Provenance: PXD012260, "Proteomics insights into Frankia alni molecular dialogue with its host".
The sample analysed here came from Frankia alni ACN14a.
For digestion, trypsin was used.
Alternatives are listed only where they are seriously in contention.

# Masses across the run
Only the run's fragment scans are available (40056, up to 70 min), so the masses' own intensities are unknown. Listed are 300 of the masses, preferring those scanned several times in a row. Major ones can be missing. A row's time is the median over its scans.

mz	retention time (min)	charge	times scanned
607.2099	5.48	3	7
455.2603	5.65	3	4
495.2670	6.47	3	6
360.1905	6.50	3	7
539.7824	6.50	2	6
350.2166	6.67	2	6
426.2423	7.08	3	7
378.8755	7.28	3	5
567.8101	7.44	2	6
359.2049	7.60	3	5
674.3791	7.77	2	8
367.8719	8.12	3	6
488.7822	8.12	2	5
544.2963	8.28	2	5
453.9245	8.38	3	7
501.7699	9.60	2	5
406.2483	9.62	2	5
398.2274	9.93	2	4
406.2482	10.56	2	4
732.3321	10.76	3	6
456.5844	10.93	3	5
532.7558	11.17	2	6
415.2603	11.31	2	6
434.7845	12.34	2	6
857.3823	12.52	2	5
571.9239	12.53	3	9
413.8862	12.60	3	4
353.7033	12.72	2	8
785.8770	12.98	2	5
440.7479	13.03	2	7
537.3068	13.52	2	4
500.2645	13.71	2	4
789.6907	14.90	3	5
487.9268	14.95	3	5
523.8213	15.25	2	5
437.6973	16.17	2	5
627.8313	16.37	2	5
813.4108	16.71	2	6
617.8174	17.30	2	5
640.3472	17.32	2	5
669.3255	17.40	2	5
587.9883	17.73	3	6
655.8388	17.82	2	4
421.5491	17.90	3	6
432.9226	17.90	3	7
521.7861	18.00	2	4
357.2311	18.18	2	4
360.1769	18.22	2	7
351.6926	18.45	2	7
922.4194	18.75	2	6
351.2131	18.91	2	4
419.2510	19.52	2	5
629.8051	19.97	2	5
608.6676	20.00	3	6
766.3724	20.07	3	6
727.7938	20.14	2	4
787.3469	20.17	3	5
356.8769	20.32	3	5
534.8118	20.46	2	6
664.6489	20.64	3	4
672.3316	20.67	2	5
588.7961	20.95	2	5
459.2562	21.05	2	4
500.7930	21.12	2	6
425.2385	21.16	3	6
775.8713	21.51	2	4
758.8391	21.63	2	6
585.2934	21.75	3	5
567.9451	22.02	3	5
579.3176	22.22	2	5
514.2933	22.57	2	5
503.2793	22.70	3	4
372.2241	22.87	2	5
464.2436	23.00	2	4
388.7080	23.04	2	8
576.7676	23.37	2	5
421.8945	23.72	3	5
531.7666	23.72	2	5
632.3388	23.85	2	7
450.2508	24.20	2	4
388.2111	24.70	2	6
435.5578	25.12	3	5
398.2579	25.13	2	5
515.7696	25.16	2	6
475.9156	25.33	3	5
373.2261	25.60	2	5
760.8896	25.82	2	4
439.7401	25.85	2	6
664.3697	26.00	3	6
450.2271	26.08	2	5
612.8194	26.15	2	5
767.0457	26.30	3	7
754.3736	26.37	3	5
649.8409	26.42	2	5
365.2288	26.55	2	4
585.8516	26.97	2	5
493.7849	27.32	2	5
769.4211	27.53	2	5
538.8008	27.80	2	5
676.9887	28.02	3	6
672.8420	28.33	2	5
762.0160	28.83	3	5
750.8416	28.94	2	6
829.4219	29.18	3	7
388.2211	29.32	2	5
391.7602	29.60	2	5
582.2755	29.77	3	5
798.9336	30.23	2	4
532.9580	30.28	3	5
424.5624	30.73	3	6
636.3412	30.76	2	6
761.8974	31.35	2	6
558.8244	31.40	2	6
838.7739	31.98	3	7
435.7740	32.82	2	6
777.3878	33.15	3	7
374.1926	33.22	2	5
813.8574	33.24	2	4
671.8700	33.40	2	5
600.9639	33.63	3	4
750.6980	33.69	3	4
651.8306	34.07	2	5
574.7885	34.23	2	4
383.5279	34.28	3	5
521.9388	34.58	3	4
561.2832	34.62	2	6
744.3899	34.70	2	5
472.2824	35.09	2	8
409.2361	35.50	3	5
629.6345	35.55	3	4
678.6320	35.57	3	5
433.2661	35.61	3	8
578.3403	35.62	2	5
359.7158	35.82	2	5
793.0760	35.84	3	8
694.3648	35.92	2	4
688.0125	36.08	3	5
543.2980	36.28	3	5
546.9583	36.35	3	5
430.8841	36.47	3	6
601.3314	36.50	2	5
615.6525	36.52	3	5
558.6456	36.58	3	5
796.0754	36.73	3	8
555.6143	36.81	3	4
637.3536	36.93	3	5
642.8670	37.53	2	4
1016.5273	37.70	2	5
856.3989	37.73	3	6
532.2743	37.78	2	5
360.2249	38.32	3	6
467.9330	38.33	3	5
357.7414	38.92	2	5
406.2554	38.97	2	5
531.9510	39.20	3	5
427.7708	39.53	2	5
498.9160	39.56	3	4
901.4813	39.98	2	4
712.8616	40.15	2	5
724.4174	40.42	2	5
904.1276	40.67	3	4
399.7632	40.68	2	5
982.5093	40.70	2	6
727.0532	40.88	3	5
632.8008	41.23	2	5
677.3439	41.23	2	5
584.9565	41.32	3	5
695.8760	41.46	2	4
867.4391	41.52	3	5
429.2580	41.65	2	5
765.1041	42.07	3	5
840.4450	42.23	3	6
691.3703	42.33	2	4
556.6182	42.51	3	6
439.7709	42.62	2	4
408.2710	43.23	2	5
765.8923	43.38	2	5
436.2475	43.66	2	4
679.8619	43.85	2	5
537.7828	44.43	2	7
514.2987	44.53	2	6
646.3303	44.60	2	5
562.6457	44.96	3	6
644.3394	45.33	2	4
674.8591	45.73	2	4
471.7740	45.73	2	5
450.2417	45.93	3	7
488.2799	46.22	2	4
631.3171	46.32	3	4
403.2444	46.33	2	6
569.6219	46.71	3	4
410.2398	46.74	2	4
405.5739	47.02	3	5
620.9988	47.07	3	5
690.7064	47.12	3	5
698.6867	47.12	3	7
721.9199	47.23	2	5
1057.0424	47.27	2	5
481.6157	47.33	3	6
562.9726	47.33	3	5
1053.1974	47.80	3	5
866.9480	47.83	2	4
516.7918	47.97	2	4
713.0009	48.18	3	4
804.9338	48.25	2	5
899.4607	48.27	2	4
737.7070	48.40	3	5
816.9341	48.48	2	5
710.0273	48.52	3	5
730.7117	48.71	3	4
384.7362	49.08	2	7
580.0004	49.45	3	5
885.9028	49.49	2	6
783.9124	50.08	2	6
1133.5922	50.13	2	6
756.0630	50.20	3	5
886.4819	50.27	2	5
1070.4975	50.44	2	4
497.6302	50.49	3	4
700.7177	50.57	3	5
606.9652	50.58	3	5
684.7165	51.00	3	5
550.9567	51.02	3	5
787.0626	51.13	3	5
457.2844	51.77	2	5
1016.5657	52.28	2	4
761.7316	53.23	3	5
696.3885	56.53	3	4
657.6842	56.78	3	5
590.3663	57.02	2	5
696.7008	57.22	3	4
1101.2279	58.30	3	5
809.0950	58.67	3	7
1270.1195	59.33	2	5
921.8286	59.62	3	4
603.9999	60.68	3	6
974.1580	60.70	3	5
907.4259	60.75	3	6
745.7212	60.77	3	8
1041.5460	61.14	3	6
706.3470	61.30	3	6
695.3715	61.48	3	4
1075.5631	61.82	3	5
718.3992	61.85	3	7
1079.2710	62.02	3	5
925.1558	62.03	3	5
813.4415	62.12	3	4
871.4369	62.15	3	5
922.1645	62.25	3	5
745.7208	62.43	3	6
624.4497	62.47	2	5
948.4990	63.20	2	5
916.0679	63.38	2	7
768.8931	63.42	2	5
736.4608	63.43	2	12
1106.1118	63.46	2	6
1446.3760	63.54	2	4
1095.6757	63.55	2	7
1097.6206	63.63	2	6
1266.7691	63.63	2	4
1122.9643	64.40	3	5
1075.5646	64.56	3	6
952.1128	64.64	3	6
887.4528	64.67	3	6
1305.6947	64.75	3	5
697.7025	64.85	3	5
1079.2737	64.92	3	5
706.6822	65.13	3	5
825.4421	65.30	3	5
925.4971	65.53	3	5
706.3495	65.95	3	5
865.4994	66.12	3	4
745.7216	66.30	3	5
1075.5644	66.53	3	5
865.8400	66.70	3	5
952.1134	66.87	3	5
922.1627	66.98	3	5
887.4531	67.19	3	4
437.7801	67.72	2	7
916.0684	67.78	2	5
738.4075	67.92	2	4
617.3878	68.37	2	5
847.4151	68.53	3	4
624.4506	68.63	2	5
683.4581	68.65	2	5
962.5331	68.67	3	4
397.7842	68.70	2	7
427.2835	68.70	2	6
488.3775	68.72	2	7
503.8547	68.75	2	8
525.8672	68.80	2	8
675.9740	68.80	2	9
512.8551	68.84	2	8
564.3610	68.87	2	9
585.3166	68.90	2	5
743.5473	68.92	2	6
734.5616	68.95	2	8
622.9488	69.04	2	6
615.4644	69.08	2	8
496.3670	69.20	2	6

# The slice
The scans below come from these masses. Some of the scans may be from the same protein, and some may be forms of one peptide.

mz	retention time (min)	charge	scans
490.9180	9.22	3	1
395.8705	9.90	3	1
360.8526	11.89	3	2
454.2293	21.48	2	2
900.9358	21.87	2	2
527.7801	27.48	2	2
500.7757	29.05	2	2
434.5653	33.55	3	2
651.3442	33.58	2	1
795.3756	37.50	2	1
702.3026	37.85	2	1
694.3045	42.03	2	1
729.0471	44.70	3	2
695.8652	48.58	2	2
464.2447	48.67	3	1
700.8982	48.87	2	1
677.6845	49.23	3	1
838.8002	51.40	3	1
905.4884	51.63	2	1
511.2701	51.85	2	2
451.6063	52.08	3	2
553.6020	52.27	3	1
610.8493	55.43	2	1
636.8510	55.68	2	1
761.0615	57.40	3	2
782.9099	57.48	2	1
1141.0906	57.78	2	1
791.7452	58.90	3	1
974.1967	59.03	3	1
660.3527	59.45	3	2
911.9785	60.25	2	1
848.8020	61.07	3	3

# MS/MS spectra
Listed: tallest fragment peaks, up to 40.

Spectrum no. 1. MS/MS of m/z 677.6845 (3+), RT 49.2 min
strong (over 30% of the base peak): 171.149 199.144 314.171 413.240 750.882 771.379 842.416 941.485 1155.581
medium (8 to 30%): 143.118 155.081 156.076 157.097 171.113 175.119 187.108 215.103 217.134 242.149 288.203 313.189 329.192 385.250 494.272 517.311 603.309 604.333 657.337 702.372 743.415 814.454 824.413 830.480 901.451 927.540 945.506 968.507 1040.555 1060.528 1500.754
Fragment matches:
y13²⁺	750.88
y1	175.12
b2	157.10
y6	702.37
y5	603.31
y2	288.20
y13	1500.75
y9	1060.53
y14²⁺	824.41
y7	830.48
y8	945.51
y16²⁺	901.45
Best candidate: VGAGPFPTELDDKVGEELR via the M+2 peak, 99%
From: Adenylosuccinate synthetase (purA, Q0RBA3)

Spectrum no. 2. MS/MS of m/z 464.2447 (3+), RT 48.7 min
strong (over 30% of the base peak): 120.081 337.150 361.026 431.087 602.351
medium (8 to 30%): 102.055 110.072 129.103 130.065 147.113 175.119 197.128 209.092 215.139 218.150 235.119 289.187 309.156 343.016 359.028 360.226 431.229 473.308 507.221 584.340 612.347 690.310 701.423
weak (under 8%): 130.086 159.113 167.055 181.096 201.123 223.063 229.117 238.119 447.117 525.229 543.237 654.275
Fragment matches:
immonium F	120.08
y6	602.35
b4-H2O	337.15
y1-H2O	129.10
y5	473.31
y4	360.23
y2	218.15
y1	147.11
y3	289.19
b2-H2O	209.09
a1	102.06
y7	701.42
y6-H2O	584.34
b7	690.31
b6-H2O	525.23
y2-NH3	201.12
int VE	229.12
b6	543.24
y1-NH3	130.09
Best candidate: EPGASTFVELAAAK, 99%
From: Aminopeptidase N (FRAAL1858, Q0RPM3)

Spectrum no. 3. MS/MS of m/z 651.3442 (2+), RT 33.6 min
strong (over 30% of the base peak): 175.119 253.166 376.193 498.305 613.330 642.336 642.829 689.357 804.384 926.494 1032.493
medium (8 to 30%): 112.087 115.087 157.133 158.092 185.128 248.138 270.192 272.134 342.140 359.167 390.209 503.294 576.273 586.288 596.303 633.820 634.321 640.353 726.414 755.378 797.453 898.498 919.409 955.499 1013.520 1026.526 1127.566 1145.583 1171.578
Fragment matches:
y6	689.36
b5	613.33
p-NH3²⁺	642.83
y9	1032.49
b2-NH3	253.17
y1	175.12
y7	804.38
b4	498.31
p-H2O²⁺	642.34
y3	376.19
b8	926.49
y8	919.41
b7	797.45
b10	1127.57
y10-NH3²⁺	586.29
b2	270.19
int LA-CO	157.13
y5	576.27
b6	726.41
y1-NH3	158.09
immonium R-NH3	112.09
int LA	185.13
y10-NH3	1171.58
a8	898.50
y3-NH3	359.17
y2-NH3	272.13
b9	1013.52
b5-NH3	596.30
Best candidate: IRLDDLAESNR, 99%
From: Aminopeptidase N (FRAAL1858, Q0RPM3)

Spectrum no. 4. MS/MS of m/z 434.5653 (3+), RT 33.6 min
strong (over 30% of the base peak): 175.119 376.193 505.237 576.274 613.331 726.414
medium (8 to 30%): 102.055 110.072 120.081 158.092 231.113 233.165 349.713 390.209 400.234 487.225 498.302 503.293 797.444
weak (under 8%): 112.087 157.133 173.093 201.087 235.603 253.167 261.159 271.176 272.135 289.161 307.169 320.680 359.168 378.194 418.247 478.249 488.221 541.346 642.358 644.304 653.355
The same neutral mass as scan 3, at another charge and at about the same time. Shared peaks include that scan's b4, b5, b6, b7, y1, y3 and y5.
Fragment matches:
b5	613.33
y4	505.24
y1	175.12
y3	376.19
y5	576.27
b6	726.41
y4-H2O	487.23
immonium E	102.06
y1-NH3	158.09
b7	797.44
b4	498.30
int AE-CO	173.09
int AE	201.09
b5²⁺	307.17
y2-NH3	272.14
b2-NH3	253.17
y2	289.16
y3-NH3	359.17
immonium R-NH3	112.09
Best candidate: IRLDDLAESNR, 99%
From: Aminopeptidase N (FRAAL1858, Q0RPM3)

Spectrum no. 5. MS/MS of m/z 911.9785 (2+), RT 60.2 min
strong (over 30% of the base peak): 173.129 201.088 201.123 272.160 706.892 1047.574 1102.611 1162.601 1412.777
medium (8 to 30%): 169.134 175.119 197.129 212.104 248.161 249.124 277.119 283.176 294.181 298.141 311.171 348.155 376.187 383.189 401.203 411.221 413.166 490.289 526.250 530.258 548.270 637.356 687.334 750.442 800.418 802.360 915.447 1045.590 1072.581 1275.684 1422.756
Fragment matches:
y9	1047.57
b2	201.12
a2	173.13
y10	1162.60
int AE	201.09
b3	272.16
int AEF	348.16
b4	401.20
int PAEIFE	687.33
y11	1275.68
y5	637.36
int PAE	298.14
b4-H2O	383.19
int EF	277.12
int PAEI	411.22
y2	248.16
b5-H2O	530.26
int FLD	376.19
y12	1422.76
y4	490.29
int DPAE	413.17
y6	750.44
b5	548.27
int EF-CO	249.12
Best candidate: SLAEFLDPAEIFEITK, 99%
From: Aminopeptidase N (FRAAL1858, Q0RPM3)

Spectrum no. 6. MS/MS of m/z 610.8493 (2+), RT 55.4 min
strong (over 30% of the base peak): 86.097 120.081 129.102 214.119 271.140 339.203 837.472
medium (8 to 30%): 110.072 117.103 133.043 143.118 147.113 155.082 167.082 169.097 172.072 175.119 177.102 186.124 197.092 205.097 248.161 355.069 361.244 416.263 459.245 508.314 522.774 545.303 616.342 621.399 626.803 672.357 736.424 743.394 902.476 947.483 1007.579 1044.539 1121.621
Fragment matches:
immonium F	120.08
immonium L/I	86.10
y7	837.47
y1-H2O	129.10
b2	214.12
b3	271.14
y9	1007.58
y2	248.16
y4	508.31
b2-NH3	197.09
y3	361.24
y6	736.42
y5	621.40
int NG	172.07
y1	147.11
a2	186.12
y10	1121.62
Best candidate: VNGLTDLFLTK, 99%
From: Adenylosuccinate synthetase (purA, Q0RBA3)

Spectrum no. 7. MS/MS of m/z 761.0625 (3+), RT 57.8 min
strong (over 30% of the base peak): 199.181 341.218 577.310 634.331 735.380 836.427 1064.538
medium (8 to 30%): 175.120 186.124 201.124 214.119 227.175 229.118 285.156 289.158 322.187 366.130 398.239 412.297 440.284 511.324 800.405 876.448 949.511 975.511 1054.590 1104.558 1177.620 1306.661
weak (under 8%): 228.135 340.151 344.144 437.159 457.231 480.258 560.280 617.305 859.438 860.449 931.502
Fragment matches:
y6	634.33
y7	735.38
y8	836.43
y5	577.31
b3	341.22
y10	1064.54
a2	199.18
b2	227.18
y9	949.51
int NV-CO	186.12
int VE	229.12
b8	876.45
y1	175.12
int NV	214.12
y11	1177.62
y5²⁺	289.16
b4	440.28
b5	511.32
int VE-CO	201.12
int SYD	366.13
int NVA	285.16
b9	975.51
int LNVA	398.24
b10	1104.56
y12	1306.66
y2	322.19
y6-NH3	617.31
int LN	228.14
int DVEL	457.23
y4	480.26
int DVE	344.14
y9-H2O	931.50
y5-NH3	560.28
Best candidate: LLNVASYDVELDLTTGPGTFR, 99%
From: Aminopeptidase N (FRAAL1858, Q0RPM3)

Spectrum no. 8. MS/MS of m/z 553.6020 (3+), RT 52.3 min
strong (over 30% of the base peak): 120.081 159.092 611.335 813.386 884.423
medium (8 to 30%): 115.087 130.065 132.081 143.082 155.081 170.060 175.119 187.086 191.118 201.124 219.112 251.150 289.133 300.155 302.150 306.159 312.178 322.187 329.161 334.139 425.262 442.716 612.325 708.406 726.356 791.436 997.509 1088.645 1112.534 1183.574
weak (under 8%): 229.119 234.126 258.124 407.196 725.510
Fragment matches:
immonium W	159.09
y7	813.39
y8	884.42
immonium F	120.08
int FAD	334.14
y6	726.36
y1	175.12
a2	115.09
int ADL	300.16
b2	143.08
int DL-CO	201.12
y10	1112.53
int LH	251.15
int FA-CO	191.12
y3	425.26
y8²⁺	442.72
b3	329.16
y9	997.51
int FA	219.11
y11	1183.57
y2	312.18
y7²⁺	407.20
int AW	258.12
int DL	229.12
Best candidate: AAWFADLASDGELHR, 99%
From: Aminoglycoside phosphotransferase (FRAAL4065, Q0RIG2)

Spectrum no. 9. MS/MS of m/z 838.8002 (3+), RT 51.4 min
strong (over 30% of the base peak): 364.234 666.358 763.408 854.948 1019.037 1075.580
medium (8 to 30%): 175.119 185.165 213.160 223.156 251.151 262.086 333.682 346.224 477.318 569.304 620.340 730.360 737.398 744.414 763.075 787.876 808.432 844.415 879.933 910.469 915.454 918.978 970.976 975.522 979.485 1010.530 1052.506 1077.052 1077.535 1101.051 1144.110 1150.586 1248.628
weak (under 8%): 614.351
Fragment matches:
y19²⁺	1019.04
y16²⁺	854.95
b3	364.23
y20²⁺	1075.58
y21³⁺ isotope	763.41
y11²⁺	620.34
int IH	251.15
y18²⁺	975.52
y21³⁺	763.08
y17-NH3²⁺	910.47
y17²⁺	918.98
int IH-CO	223.16
y1	175.12
y21²⁺	1144.11
b4	477.32
y19-NH3²⁺	1010.53
b3-H2O	346.22
Best candidate: LIHLSLQPLSGDAWQAGGQPLRR via the M+1 peak, 90%
From: Aminoglycoside phosphotransferase (FRAAL4065, Q0RIG2)

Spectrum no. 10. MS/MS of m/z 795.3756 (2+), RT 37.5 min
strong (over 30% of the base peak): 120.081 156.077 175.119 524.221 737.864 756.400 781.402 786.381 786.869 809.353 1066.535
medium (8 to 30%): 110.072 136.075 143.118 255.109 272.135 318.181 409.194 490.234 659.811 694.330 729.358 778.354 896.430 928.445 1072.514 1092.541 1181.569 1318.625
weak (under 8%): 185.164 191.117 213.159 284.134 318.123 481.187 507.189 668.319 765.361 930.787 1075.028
Fragment matches:
y12²⁺	737.86
y6	781.40
y9	1066.54
p-NH3²⁺	786.87
b7	809.35
b4	524.22
y1	175.12
y11	1318.63
immonium H	110.07
b2-NH3	255.11
b2	272.14
y10	1181.57
b6	694.33
b3	409.19
y7	896.43
y12-NH3²⁺	729.36
b9²⁺	490.23
b10	1092.54
y11²⁺	659.81
immonium Y	136.08
y2-NH3	318.12
b4-NH3	507.19
y5	668.32
y3-NH3	481.19
Best candidate: DRHDGIDLGLYC[+57.0215]R, 99%
From: Aminopeptidase N (FRAAL1858, Q0RPM3)

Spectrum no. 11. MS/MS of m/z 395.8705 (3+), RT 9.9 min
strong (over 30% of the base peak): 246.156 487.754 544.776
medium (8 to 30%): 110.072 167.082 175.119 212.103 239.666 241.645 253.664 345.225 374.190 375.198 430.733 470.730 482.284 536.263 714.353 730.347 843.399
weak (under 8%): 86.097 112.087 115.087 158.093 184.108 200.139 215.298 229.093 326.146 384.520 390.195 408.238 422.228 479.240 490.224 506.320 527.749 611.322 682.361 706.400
Fragment matches:
y9²⁺	544.78
y2	246.16
y8²⁺	487.75
y9-NH3²⁺	536.26
y1	175.12
b2	212.10
y6²⁺	374.19
y3	375.20
b8²⁺	470.73
y6-NH3	730.35
y7²⁺	430.73
int NN	229.09
immonium L/I	86.10
y1-NH3	158.09
y4	490.22
immonium R-NH3	112.09
p-NH3³⁺	390.20
a2	184.11
y8-NH3²⁺	479.24
b3	326.15
Best candidate: PNNLTRDEAR, 99%
From: Aminopeptidase N (FRAAL1858, Q0RPM3)
Probably mixed in: LRVHAEHVAR [z=3] - y3 345.23, y4 482.28, b4 506.32, y5 611.32, y6 682.36, b6 706.40

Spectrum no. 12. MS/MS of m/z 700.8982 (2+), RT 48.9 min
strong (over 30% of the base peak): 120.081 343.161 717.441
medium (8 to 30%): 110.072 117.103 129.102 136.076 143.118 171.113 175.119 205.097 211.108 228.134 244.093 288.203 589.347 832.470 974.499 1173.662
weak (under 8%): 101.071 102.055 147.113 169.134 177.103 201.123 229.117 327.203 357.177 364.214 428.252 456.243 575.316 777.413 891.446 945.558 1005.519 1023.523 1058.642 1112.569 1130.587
Fragment matches:
y6	717.44
immonium F	120.08
b3	343.16
b2	228.13
y10	1173.66
int QD	244.09
y7	832.47
b2-NH3	211.11
int GI	171.11
int GI-CO	143.12
y1-H2O	129.10
b4	456.24
y8	945.56
int DL	229.12
int DL-CO	201.12
int QDL	357.18
immonium Q	101.07
a4	428.25
y9	1058.64
y1	147.11
Best candidate: VQDLLDPGIFRK, 99%
From: Adenylosuccinate synthetase (purA, Q0RBA3)

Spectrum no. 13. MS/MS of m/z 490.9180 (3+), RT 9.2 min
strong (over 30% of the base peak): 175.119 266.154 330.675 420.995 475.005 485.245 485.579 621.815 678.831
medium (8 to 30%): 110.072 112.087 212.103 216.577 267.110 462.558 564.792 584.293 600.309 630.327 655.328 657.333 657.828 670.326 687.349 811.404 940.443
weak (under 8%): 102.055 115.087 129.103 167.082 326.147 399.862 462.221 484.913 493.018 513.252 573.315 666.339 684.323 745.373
Compared with scan 11, this peptide measures about 285.14 Da heavier. Recurring here: that scan's b2, b3 and y1. Moved by the same mass, divided by the ion's charge: scan 11's y8²⁺ to 630.33 (y10²⁺ here), y9²⁺ to 687.35 (y11²⁺ here).
Fragment matches:
y4²⁺	266.15
y5²⁺	330.68
y1	175.12
p-NH3³⁺ isotope	485.58
p-NH3³⁺	485.25
y10-NH3²⁺	621.82
y11-NH3²⁺	678.83
y11²⁺	687.35
b10²⁺	584.29
y10²⁺	630.33
b7	811.40
b2	212.10
b8	940.44
y9-NH3²⁺	564.79
immonium R-NH3	112.09
immonium E	102.06
p-H2O³⁺	484.91
b3	326.15
Best candidate: PNNLTRDEARER, 99%
From: Aminopeptidase N (FRAAL1858, Q0RPM3)

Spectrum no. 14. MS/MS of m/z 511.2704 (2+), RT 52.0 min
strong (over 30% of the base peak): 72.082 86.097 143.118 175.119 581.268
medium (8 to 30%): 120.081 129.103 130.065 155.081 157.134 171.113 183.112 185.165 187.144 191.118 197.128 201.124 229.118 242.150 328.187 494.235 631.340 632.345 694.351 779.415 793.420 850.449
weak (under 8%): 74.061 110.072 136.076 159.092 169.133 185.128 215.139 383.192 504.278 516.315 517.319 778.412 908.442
Fragment matches:
immonium L/I	86.10
immonium V	72.08
y5	581.27
y1	175.12
b2	229.12
immonium F	120.08
y6	694.35
a2	201.12
y7	793.42
b3	328.19
y4	494.24
y8	908.44
Best candidate: LDVLSGFDR, 99%
From: Adenylosuccinate synthetase (purA, Q0RBA3)

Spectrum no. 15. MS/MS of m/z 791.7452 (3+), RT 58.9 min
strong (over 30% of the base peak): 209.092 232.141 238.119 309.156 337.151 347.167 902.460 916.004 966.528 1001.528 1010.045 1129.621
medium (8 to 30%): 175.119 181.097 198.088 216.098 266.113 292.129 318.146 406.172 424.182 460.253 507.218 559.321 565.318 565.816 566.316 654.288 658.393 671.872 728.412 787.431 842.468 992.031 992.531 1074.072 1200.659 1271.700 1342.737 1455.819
Relative to scan 2, this peptide measures about 982.50 Da heavier. Shifted by that mass: that scan's y1 to 1129.62 (y10 here), y2 to 1200.66 (y11 here), y3 to 1271.70 (y12 here), y4 to 1342.74 (y13 here), y5 to 1455.82 (y14 here).
Fragment matches:
y2	232.14
b2-H2O	209.09
b4-H2O	337.15
y9	1001.53
y8	902.46
y19²⁺	1010.05
y10	1129.62
y18²⁺	966.53
y17²⁺	916.00
y3	347.17
y12	1271.70
y11	1200.66
y16²⁺	842.47
y13	1342.74
y7	787.43
y5	559.32
y14²⁺	728.41
y4	460.25
y13²⁺	671.87
b5-H2O	424.18
int GAS-H2O	198.09
y1	175.12
b3-H2O	266.11
y6	658.39
y21²⁺	1074.07
y10²⁺ isotope	565.82
int GAS	216.10
y14	1455.82
y10²⁺	565.32
Best candidate: EPGASTFVELAAAKVDEVVLN[+0.9840]GR, 99%
From: Aminopeptidase N (FRAAL1858, Q0RPM3)

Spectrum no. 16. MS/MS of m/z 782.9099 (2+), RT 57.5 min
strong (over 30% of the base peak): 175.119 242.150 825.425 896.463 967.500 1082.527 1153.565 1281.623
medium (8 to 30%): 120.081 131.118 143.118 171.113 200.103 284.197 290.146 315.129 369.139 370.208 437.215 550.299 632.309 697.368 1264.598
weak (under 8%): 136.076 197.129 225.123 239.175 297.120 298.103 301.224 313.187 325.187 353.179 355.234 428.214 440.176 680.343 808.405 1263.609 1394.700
Fragment matches:
y10	1153.57
y9	1082.53
y8	967.50
y1	175.12
int IQ	242.15
y7	896.46
y11	1281.62
y6	825.43
y5	697.37
b2	171.11
y3	437.22
y11-H2O²⁺	632.31
b3	284.20
y11-NH3	1264.60
a2	143.12
y4	550.30
int QA	200.10
y2	290.15
immonium F	120.08
int QAD	315.13
y6-NH3	808.41
y11-H2O	1263.61
int IQAD	428.21
int IQA	313.19
int LIQ	355.23
y12	1394.70
y5-NH3	680.34
Best candidate: GLIQADAAQFLFDR, 99%
From: Aminoglycoside phosphotransferase (FRAAL4065, Q0RIG2)

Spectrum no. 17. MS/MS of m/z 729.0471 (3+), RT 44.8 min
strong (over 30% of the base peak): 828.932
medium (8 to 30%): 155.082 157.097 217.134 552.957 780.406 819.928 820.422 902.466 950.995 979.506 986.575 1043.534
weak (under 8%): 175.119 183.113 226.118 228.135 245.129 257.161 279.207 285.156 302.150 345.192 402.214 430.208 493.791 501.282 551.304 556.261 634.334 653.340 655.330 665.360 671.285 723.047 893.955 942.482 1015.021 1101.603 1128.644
Fragment matches:
y14²⁺	828.93
y16²⁺	951.00
y15²⁺	902.47
y17²⁺	979.51
int PF-CO	217.13
y19²⁺	1043.53
y14-NH3²⁺	820.42
b2	157.10
y13²⁺	780.41
y14-H2O²⁺	819.93
int GP	155.08
y8	986.58
y1	175.12
y8²⁺	493.79
y9²⁺	551.30
y18²⁺	1015.02
y11²⁺	665.36
b13-H2O²⁺	655.33
int PF	245.13
int PTELDD	671.29
y9	1101.60
b4	285.16
y16-NH3²⁺	942.48
int GPF	302.15
b3	228.14
a4	257.16
y17³⁺	653.34
int AGP	226.12
y15-NH3²⁺	893.96
int PTELD	556.26
p-H2O³⁺	723.05
Best candidate: VGAGPFPTELDDKVGEELRR, 99%
From: Adenylosuccinate synthetase (purA, Q0RBA3)

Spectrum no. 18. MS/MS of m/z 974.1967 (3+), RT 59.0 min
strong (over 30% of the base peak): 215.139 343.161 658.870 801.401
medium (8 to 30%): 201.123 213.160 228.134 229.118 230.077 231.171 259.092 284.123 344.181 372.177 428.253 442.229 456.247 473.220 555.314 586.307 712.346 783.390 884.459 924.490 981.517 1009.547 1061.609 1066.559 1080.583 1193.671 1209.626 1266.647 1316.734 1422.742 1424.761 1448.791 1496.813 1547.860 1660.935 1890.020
Fragment matches:
int IND	343.16
b8	801.40
b2	215.14
b8-H2O	783.39
b4	473.22
y4-H2O	442.23
y2	231.17
y13-NH3	1422.74
int LEE	372.18
b3	344.18
y14	1496.81
int INDL	456.25
b5	586.31
y2-H2O	213.16
b7-H2O	712.35
y5-H2O	555.31
b15	1424.76
Best candidate: TLEELSGAPVSAIGVGPGRDQTLVINDLV, 90%
From: Adenylosuccinate synthetase (purA, Q0RBA3)

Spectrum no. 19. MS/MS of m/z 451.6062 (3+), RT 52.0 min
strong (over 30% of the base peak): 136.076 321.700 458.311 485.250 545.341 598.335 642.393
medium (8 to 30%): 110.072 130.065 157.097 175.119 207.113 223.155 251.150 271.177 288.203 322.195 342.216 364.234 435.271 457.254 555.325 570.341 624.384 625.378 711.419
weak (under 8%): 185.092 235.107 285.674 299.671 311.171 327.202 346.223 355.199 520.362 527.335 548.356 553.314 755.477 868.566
Fragment matches:
y6	642.39
y5	545.34
immonium Y	136.08
b5	598.34
y6²⁺	321.70
b4	485.25
y4	458.31
immonium H	110.07
y1	175.12
int LH	251.15
a5	570.34
y6-H2O	624.38
int LHL	364.23
a2	207.11
a4	457.25
int ALHL	435.27
b6	711.42
y2	288.20
int LH-CO	223.16
y2-NH3	271.18
int PS-CO	157.10
b2	235.11
int PS	185.09
y7	755.48
y8	868.57
int IPSG	355.20
b5²⁺	299.67
y5-H2O	527.34
Best candidate: YALHLIPSGILR, 99%
From: Adenylosuccinate synthetase (purA, Q0RBA3)

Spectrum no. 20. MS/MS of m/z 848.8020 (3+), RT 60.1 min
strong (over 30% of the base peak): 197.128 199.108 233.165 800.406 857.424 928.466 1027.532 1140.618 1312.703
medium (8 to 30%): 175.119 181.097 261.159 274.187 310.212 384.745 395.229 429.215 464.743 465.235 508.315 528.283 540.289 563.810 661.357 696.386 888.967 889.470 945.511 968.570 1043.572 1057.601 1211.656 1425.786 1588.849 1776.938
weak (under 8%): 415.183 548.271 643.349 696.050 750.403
Fragment matches:
y8	928.47
y7	857.42
a2	233.17
y9	1027.53
y12	1312.70
int PV	197.13
int PT	199.11
y6	800.41
y10	1140.62
y11	1211.66
int PVI	310.21
y13	1425.79
b2	261.16
y17²⁺	945.51
y19²⁺	1043.57
int PTPV	395.23
y16²⁺ isotope	889.47
y16	1776.94
y1	175.12
y14	1588.85
int PVISTY	661.36
y2	274.19
y7²⁺	429.22
y16²⁺	888.97
int PTPVI	508.32
int PT-H2O	181.10
int ISTY	465.24
y4	540.29
Best candidate: FLPTPVISTYITALVAGPYHEVR, 99%
From: Aminopeptidase N (FRAAL1858, Q0RPM3)

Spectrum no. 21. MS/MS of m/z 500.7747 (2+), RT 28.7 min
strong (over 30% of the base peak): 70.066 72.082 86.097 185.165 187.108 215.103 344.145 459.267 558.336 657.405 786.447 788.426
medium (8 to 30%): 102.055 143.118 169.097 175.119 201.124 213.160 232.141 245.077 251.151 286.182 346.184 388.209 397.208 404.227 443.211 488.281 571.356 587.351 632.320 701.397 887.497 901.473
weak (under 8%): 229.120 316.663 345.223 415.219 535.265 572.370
Fragment matches:
immonium V	72.08
immonium L/I	86.10
y5	558.34
b2	215.10
b3	344.15
y4	459.27
y6	657.41
a2	187.11
y7	786.45
y1	175.12
int DE	245.08
y8	901.47
y3	346.18
immonium E	102.06
b4	443.21
y2	232.14
int EV-CO	201.12
a4	415.22
int EV	229.12
Best candidate: VDEVVLNGR, 99%
From: Aminopeptidase N (FRAAL1858, Q0RPM3)
Probably mixed in: IVSGGIEAVR [z=2] - b2 213.16, y3 345.22, y5 587.35, y7 701.40, y8 788.43, y9 887.50

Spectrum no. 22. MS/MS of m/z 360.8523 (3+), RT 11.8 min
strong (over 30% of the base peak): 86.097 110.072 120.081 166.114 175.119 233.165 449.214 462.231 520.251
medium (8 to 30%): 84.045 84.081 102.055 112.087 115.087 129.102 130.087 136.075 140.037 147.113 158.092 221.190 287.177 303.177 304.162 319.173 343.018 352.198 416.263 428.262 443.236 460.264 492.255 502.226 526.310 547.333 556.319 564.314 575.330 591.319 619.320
Fragment matches:
y1	175.12
y4	462.23
b4	520.25
b3	449.21
a4	492.26
immonium R-NH3	112.09
y1-NH3	158.09
immonium Y	136.08
immonium E-H2O	84.05
immonium E	102.06
y2	304.16
b5	619.32
Best candidate: RYEAVTGER, 99%
From: Aminoglycoside phosphotransferase (FRAAL4065, Q0RIG2)

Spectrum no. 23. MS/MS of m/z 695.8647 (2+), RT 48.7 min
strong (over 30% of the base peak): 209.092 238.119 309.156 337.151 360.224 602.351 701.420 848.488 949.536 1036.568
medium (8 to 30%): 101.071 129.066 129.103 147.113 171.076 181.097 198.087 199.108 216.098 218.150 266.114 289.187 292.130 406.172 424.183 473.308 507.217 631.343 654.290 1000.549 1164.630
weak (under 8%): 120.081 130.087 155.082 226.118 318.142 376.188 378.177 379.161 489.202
Same neutral mass as scan 2, in a different charge state and at about the same time. Shared peaks include that scan's y1, y2, y3, y4, y5, y6 and y7.
Fragment matches:
b2-H2O	209.09
b4-H2O	337.15
y10	1036.57
y8	848.49
y9	949.54
y7	701.42
y6	602.35
y4	360.22
y3	289.19
y2	218.15
y5	473.31
y1	147.11
b3-H2O	266.11
int GAS-H2O	198.09
int GA-CO	101.07
int GAS	216.10
y13²⁺	631.34
b5-H2O	424.18
y12	1164.63
a2	199.11
y1-H2O	129.10
int GA	129.07
immonium F	120.08
y1-NH3	130.09
int PGA	226.12
int FVE	376.19
int PG	155.08
Best candidate: EPGASTFVELAAAK, 99%
From: Aminopeptidase N (FRAAL1858, Q0RPM3)

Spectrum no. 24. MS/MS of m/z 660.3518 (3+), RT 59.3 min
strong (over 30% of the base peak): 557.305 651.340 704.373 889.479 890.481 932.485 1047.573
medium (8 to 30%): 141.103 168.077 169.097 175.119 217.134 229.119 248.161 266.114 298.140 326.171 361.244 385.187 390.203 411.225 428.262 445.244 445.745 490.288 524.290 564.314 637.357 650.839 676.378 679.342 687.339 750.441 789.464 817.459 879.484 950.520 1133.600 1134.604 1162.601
Against scan 5, the neutral mass is about 156.09 Da heavier. The peaks in common include that scan's y2, y4, y5, y6, y9 and y10. Moved by the same mass: scan 5's b3 to 428.26 (b4 here), b4 to 557.31 (b5 here), b5 to 704.37 (b6 here).
Fragment matches:
b8	932.49
b6	704.37
b5	557.31
y9	1047.57
y7	879.48
y9²⁺	524.29
y5	637.36
y8	950.52
int PAE	298.14
b7	817.46
y6	750.44
a6	676.38
int PA	169.10
a7	789.46
int PA-CO	141.10
y2	248.16
int PAEIFE	687.34
int LD	229.12
y4	490.29
y10	1162.60
b4	428.26
int PAEI	411.23
int EFL	390.20
int LDP	326.17
y3	361.24
Best candidate: RSLAEFLDPAEIFEITK, 99%
From: Aminopeptidase N (FRAAL1858, Q0RPM3)
Probably mixed in: QGPFPLDLFER [z=2] - y1 175.12, y4 564.31, y5 679.34, y7 889.48, y9 1133.60

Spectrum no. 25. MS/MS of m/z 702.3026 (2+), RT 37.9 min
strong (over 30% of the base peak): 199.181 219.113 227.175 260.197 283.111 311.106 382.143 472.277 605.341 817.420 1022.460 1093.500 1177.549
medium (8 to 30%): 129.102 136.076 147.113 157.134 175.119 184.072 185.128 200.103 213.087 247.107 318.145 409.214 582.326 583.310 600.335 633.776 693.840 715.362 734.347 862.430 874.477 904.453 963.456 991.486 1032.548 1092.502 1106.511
Fragment matches:
a2	283.11
y4	472.28
b2	311.11
b3	382.14
y9	1093.50
y2	260.20
y8	1022.46
y5-NH3	583.31
y7	862.43
y6	715.36
y1	147.11
b3-CH4SO	318.15
int PD	213.09
b2-CH4SO	247.11
y1-H2O	129.10
y5	600.34
y5-H2O	582.33
immonium Y	136.08
Best candidate: M[+15.9949]YAC[+57.0215]FDQPDLK, 99%
From: Aminopeptidase N (FRAAL1858, Q0RPM3)
Probably mixed in: LLADSSPDPVYAR [z=2] - y1 175.12, b2 227.18, y5 605.34, y7 817.42, y8 904.45, y9 991.49, y10 1106.51, y11 1177.55

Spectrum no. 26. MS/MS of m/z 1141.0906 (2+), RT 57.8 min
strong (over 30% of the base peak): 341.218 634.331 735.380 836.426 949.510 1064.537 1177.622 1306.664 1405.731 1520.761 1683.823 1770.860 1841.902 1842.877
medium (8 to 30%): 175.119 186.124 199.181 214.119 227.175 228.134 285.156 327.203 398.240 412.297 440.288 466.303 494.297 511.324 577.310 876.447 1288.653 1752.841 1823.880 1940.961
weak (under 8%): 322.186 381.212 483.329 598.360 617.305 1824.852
The same neutral mass as scan 7, in a different charge state and at about the same time. Shared peaks include that scan's y5, y6, y7, y8, y9, y10, y11 and y12.
Fragment matches:
y16	1770.86
y12	1306.66
b3	341.22
y17	1841.90
y14	1520.76
y9	949.51
y11	1177.62
y10	1064.54
y15	1683.82
y13	1405.73
y6	634.33
y8	836.43
y7	735.38
b2	227.18
y5	577.31
int NV-CO	186.12
int NV	214.12
int LNVA	398.24
int NVA	285.16
a2	199.18
b4	440.29
int LN	228.13
int LNV	327.20
b5	511.32
y1	175.12
y18	1940.96
y17-H2O	1823.88
y12-H2O	1288.65
y16-H2O	1752.84
b8	876.45
b5-NH3	494.30
y2	322.19
a5	483.33
y6-NH3	617.31
y17-NH3	1824.85
b6	598.36
Best candidate: LLNVASYDVELDLTTGPGTFR, 99%
From: Aminopeptidase N (FRAAL1858, Q0RPM3)

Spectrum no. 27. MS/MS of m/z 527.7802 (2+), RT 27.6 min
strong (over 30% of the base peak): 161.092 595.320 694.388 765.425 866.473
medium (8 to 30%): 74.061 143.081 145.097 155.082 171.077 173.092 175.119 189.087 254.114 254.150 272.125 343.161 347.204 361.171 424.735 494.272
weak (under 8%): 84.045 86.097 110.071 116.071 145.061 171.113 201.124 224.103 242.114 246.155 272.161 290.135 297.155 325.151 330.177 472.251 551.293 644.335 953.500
Fragment matches:
y5	595.32
y6	694.39
y7	765.43
y8	866.47
a2	161.09
y4	494.27
b3-H2O	272.13
a1	74.06
b2	189.09
int TA	173.09
b4-H2O	343.16
y8-H2O²⁺	424.74
b2-H2O	171.08
y1	175.12
int TA-CO	145.10
int TAV-H2O	254.15
y3	347.20
int TA-H2O	155.08
b4	361.17
y2	246.16
int TAV	272.16
int VT	201.12
b3	290.14
y9	953.50
y3-NH3	330.18
int AV	171.11
Best candidate: TSTAVTFTAR, 99%
From: Aminopeptidase N (FRAAL1858, Q0RPM3)

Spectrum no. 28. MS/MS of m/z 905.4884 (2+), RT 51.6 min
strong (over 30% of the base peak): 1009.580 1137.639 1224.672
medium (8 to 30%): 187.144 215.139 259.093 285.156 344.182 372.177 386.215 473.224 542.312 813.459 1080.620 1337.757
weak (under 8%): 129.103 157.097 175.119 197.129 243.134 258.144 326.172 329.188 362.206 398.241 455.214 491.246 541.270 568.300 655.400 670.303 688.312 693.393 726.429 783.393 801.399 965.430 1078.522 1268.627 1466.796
Compared with scan 18, this peptide measures about 1110.61 Da lighter. The peaks in common include scan 18's b2, b3, b4 and b8. Shifted by that mass: that scan's y14 to 386.22 (y4 here).
Fragment matches:
y11	1009.58
y14	1224.67
y13	1137.64
y4	386.22
a2	187.14
b2	215.14
b4	473.22
y15	1337.76
y12	1080.62
y9	813.46
int LEE	372.18
b3	344.18
int EE	259.09
y1	175.12
b4-H2O	455.21
int GV-CO	129.10
y16	1466.80
b8-H2O	783.39
int LE	243.13
int GV	157.10
b3-H2O	326.17
b8	801.40
y8	726.43
int LSG	258.14
b2-H2O	197.13
b5-H2O	568.30
Best candidate: TLEELSGAPVSAIGVGPGR, 99%
From: Adenylosuccinate synthetase (purA, Q0RBA3)

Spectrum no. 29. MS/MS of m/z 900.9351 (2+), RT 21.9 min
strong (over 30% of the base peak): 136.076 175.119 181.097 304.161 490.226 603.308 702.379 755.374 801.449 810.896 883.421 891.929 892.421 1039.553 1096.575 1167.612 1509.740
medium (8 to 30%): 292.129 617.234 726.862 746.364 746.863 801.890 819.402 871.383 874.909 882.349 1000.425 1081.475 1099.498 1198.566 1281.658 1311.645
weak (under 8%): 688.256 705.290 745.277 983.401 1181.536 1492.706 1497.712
Fragment matches:
y10	1096.58
y4	490.23
p-NH3²⁺	892.42
y6	702.38
y15²⁺	755.37
y2	304.16
y5	603.31
y15	1509.74
immonium Y	136.08
y9	1039.55
y11	1167.61
y7	801.45
y1	175.12
y16-NH3²⁺	810.90
p-H2O²⁺	891.93
b2	292.13
b13	1311.65
b12	1198.57
y12	1281.66
y15-NH3²⁺	746.86
y14²⁺	726.86
b11	1099.50
b10	1000.43
b9-NH3	882.35
b6-NH3	617.23
y15-H2O²⁺	746.36
b11-H2O	1081.48
y16²⁺	819.40
y15-NH3	1492.71
b10-NH3	983.40
b12-NH3	1181.54
b7	705.29
b15	1497.71
Best candidate: YQGGNNAGHTVVIGEER, 99%
From: Adenylosuccinate synthetase (purA, Q0RBA3)

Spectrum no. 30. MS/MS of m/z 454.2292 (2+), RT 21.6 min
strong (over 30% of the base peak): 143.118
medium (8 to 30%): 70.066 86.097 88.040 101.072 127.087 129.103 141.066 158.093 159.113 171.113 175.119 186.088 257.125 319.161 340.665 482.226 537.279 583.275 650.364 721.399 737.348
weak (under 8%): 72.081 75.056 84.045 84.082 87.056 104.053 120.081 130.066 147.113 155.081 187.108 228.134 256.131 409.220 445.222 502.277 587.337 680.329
Fragment matches:
a2	143.12
immonium L/I	86.10
y7	737.35
b2	171.11
y1-H2O	129.10
immonium D	88.04
immonium P	70.07
y4	482.23
y6²⁺	340.67
y5	583.28
y3	319.16
int GP-CO	127.09
int GP	155.08
y1	147.11
b3	228.13
p-H2O²⁺	445.22
y6	680.33
int GPT	256.13
immonium K-NH3	84.08
Best candidate: GIGPTYGDK, 99%
From: Adenylosuccinate synthetase (purA, Q0RBA3)

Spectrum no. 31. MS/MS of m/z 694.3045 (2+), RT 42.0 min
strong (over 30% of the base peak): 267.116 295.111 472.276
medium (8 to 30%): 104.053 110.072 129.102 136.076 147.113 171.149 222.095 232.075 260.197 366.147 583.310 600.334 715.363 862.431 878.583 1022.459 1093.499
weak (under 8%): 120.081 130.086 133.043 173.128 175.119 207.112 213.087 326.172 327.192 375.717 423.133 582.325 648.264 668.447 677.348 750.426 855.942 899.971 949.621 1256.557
Compared with scan 25, this peptide measures about 16.00 Da lighter. Shared peaks include scan 25's y1, y2, y4, y5, y6, y7, y8 and y9. Shifted by that mass: that scan's b2 to 295.11, b3 to 366.15.
Fragment matches:
a2	267.12
y4	472.28
b2	295.11
y9	1093.50
y2	260.20
immonium Y	136.08
y7	862.43
immonium M	104.05
y8	1022.46
y5-NH3	583.31
b3	366.15
y6	715.36
y1	147.11
int AC[+57.0215]	232.08
y5	600.33
y1-H2O	129.10
immonium C(cam)	133.04
y5-H2O	582.33
int PDL	326.17
int PD	213.09
int C[+57.0215]FD	423.13
y1-NH3	130.09
y10	1256.56
immonium F	120.08
Best candidate: MYAC[+57.0215]FDQPDLK, 95%
From: Aminopeptidase N (FRAAL1858, Q0RPM3)

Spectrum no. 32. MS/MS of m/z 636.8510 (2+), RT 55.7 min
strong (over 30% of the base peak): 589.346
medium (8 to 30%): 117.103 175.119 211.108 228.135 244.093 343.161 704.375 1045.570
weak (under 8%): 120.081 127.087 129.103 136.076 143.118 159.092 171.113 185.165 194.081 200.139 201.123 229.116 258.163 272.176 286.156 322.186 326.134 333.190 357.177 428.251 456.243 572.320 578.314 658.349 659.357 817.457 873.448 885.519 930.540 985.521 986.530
Against scan 12, the neutral mass is about 128.09 Da lighter. Recurring here: scan 12's b2, b3 and b4. Shifted by that mass: that scan's y6 to 589.35 (y5 here), y7 to 704.38 (y6 here), y8 to 817.46 (y7 here), y9 to 930.54 (y8 here), y10 to 1045.57 (y9 here).
Fragment matches:
y5	589.35
y9	1045.57
b2	228.14
b3	343.16
b2-NH3	211.11
int QD	244.09
y6	704.38
y1	175.12
y7	817.46
y8	930.54
int GI-CO	143.12
int QDL	357.18
int GI	171.11
y2	322.19
y10-H2O²⁺	578.31
y5-NH3	572.32
immonium F	120.08
b3-NH3	326.13
a2	200.14
b4	456.24
a4	428.25
Best candidate: VQDLLDPGIFR, 99%
From: Adenylosuccinate synthetase (purA, Q0RBA3)

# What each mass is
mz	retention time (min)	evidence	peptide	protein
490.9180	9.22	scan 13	PNNLTRDEARER	Aminopeptidase N (Q0RPM3)
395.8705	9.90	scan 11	PNNLTRDEAR	Aminopeptidase N (Q0RPM3)
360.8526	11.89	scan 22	RYEAVTGER	Aminoglycoside phosphotransferase (Q0RIG2)
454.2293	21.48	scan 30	GIGPTYGDK	purA
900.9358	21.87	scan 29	YQGGNNAGHTVVIGEER	purA
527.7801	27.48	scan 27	TSTAVTFTAR	Aminopeptidase N (Q0RPM3)
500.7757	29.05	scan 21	VDEVVLNGR	Aminopeptidase N (Q0RPM3)
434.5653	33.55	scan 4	IRLDDLAESNR	Aminopeptidase N (Q0RPM3)
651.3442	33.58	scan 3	IRLDDLAESNR	Aminopeptidase N (Q0RPM3)
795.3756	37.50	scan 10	DRHDGIDLGLYC[+57.0215]R	Aminopeptidase N (Q0RPM3)
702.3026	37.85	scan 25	M[+15.9949]YAC[+57.0215]FDQPDLK	Aminopeptidase N (Q0RPM3)
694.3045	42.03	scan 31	MYAC[+57.0215]FDQPDLK	Aminopeptidase N (Q0RPM3)
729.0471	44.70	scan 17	VGAGPFPTELDDKVGEELRR	purA
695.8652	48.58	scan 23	EPGASTFVELAAAK	Aminopeptidase N (Q0RPM3)
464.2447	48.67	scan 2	EPGASTFVELAAAK	Aminopeptidase N (Q0RPM3)
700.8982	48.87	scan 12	VQDLLDPGIFRK	purA
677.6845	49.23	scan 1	VGAGPFPTELDDKVGEELR via the M+2 peak	purA
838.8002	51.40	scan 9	LIHLSLQPLSGDAWQAGGQPLRR via the M+1 peak	Aminoglycoside phosphotransferase (Q0RIG2)
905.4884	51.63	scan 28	TLEELSGAPVSAIGVGPGR	purA
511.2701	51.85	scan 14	LDVLSGFDR	purA
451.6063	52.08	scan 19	YALHLIPSGILR	purA
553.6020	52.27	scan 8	AAWFADLASDGELHR	Aminoglycoside phosphotransferase (Q0RIG2)
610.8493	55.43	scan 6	VNGLTDLFLTK	purA
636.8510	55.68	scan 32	VQDLLDPGIFR	purA
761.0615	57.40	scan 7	LLNVASYDVELDLTTGPGTFR	Aminopeptidase N (Q0RPM3)
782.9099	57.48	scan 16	GLIQADAAQFLFDR	Aminoglycoside phosphotransferase (Q0RIG2)
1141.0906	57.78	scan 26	LLNVASYDVELDLTTGPGTFR	Aminopeptidase N (Q0RPM3)
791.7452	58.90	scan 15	EPGASTFVELAAAKVDEVVLN[+0.9840]GR	Aminopeptidase N (Q0RPM3)
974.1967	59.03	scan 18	TLEELSGAPVSAIGVGPGRDQTLVINDLV	purA
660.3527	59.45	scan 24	RSLAEFLDPAEIFEITK	Aminopeptidase N (Q0RPM3)
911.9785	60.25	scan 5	SLAEFLDPAEIFEITK	Aminopeptidase N (Q0RPM3)
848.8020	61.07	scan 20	FLPTPVISTYITALVAGPYHEVR	Aminopeptidase N (Q0RPM3)

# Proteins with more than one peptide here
- Scans 1, 6, 12, 14, 17, 18, 19, 28, 29, 30 and 32: 11 peptides of Adenylosuccinate synthetase (purA, Q0RBA3). These scans cover residues 33-61, 131-139, 147-158, 272-291, 320-339 and 399-427 of its 427 residues.
- Scans 2, 3, 4, 5, 7, 10, 11, 13, 15, 20, 21, 23, 24, 25, 26, 27 and 31: 13 peptides of Aminopeptidase N (FRAAL1858, Q0RPM3). These scans cover residues 2-13, 16-69, 82-92, 133-143 and 179-231 of its 849 residues.
- Scans 8, 9, 16 and 22: 4 peptides of Aminoglycoside phosphotransferase (FRAAL4065, Q0RIG2). These scans cover residues 30-44, 189-202, 244-252 and 437-459 of its 459 residues.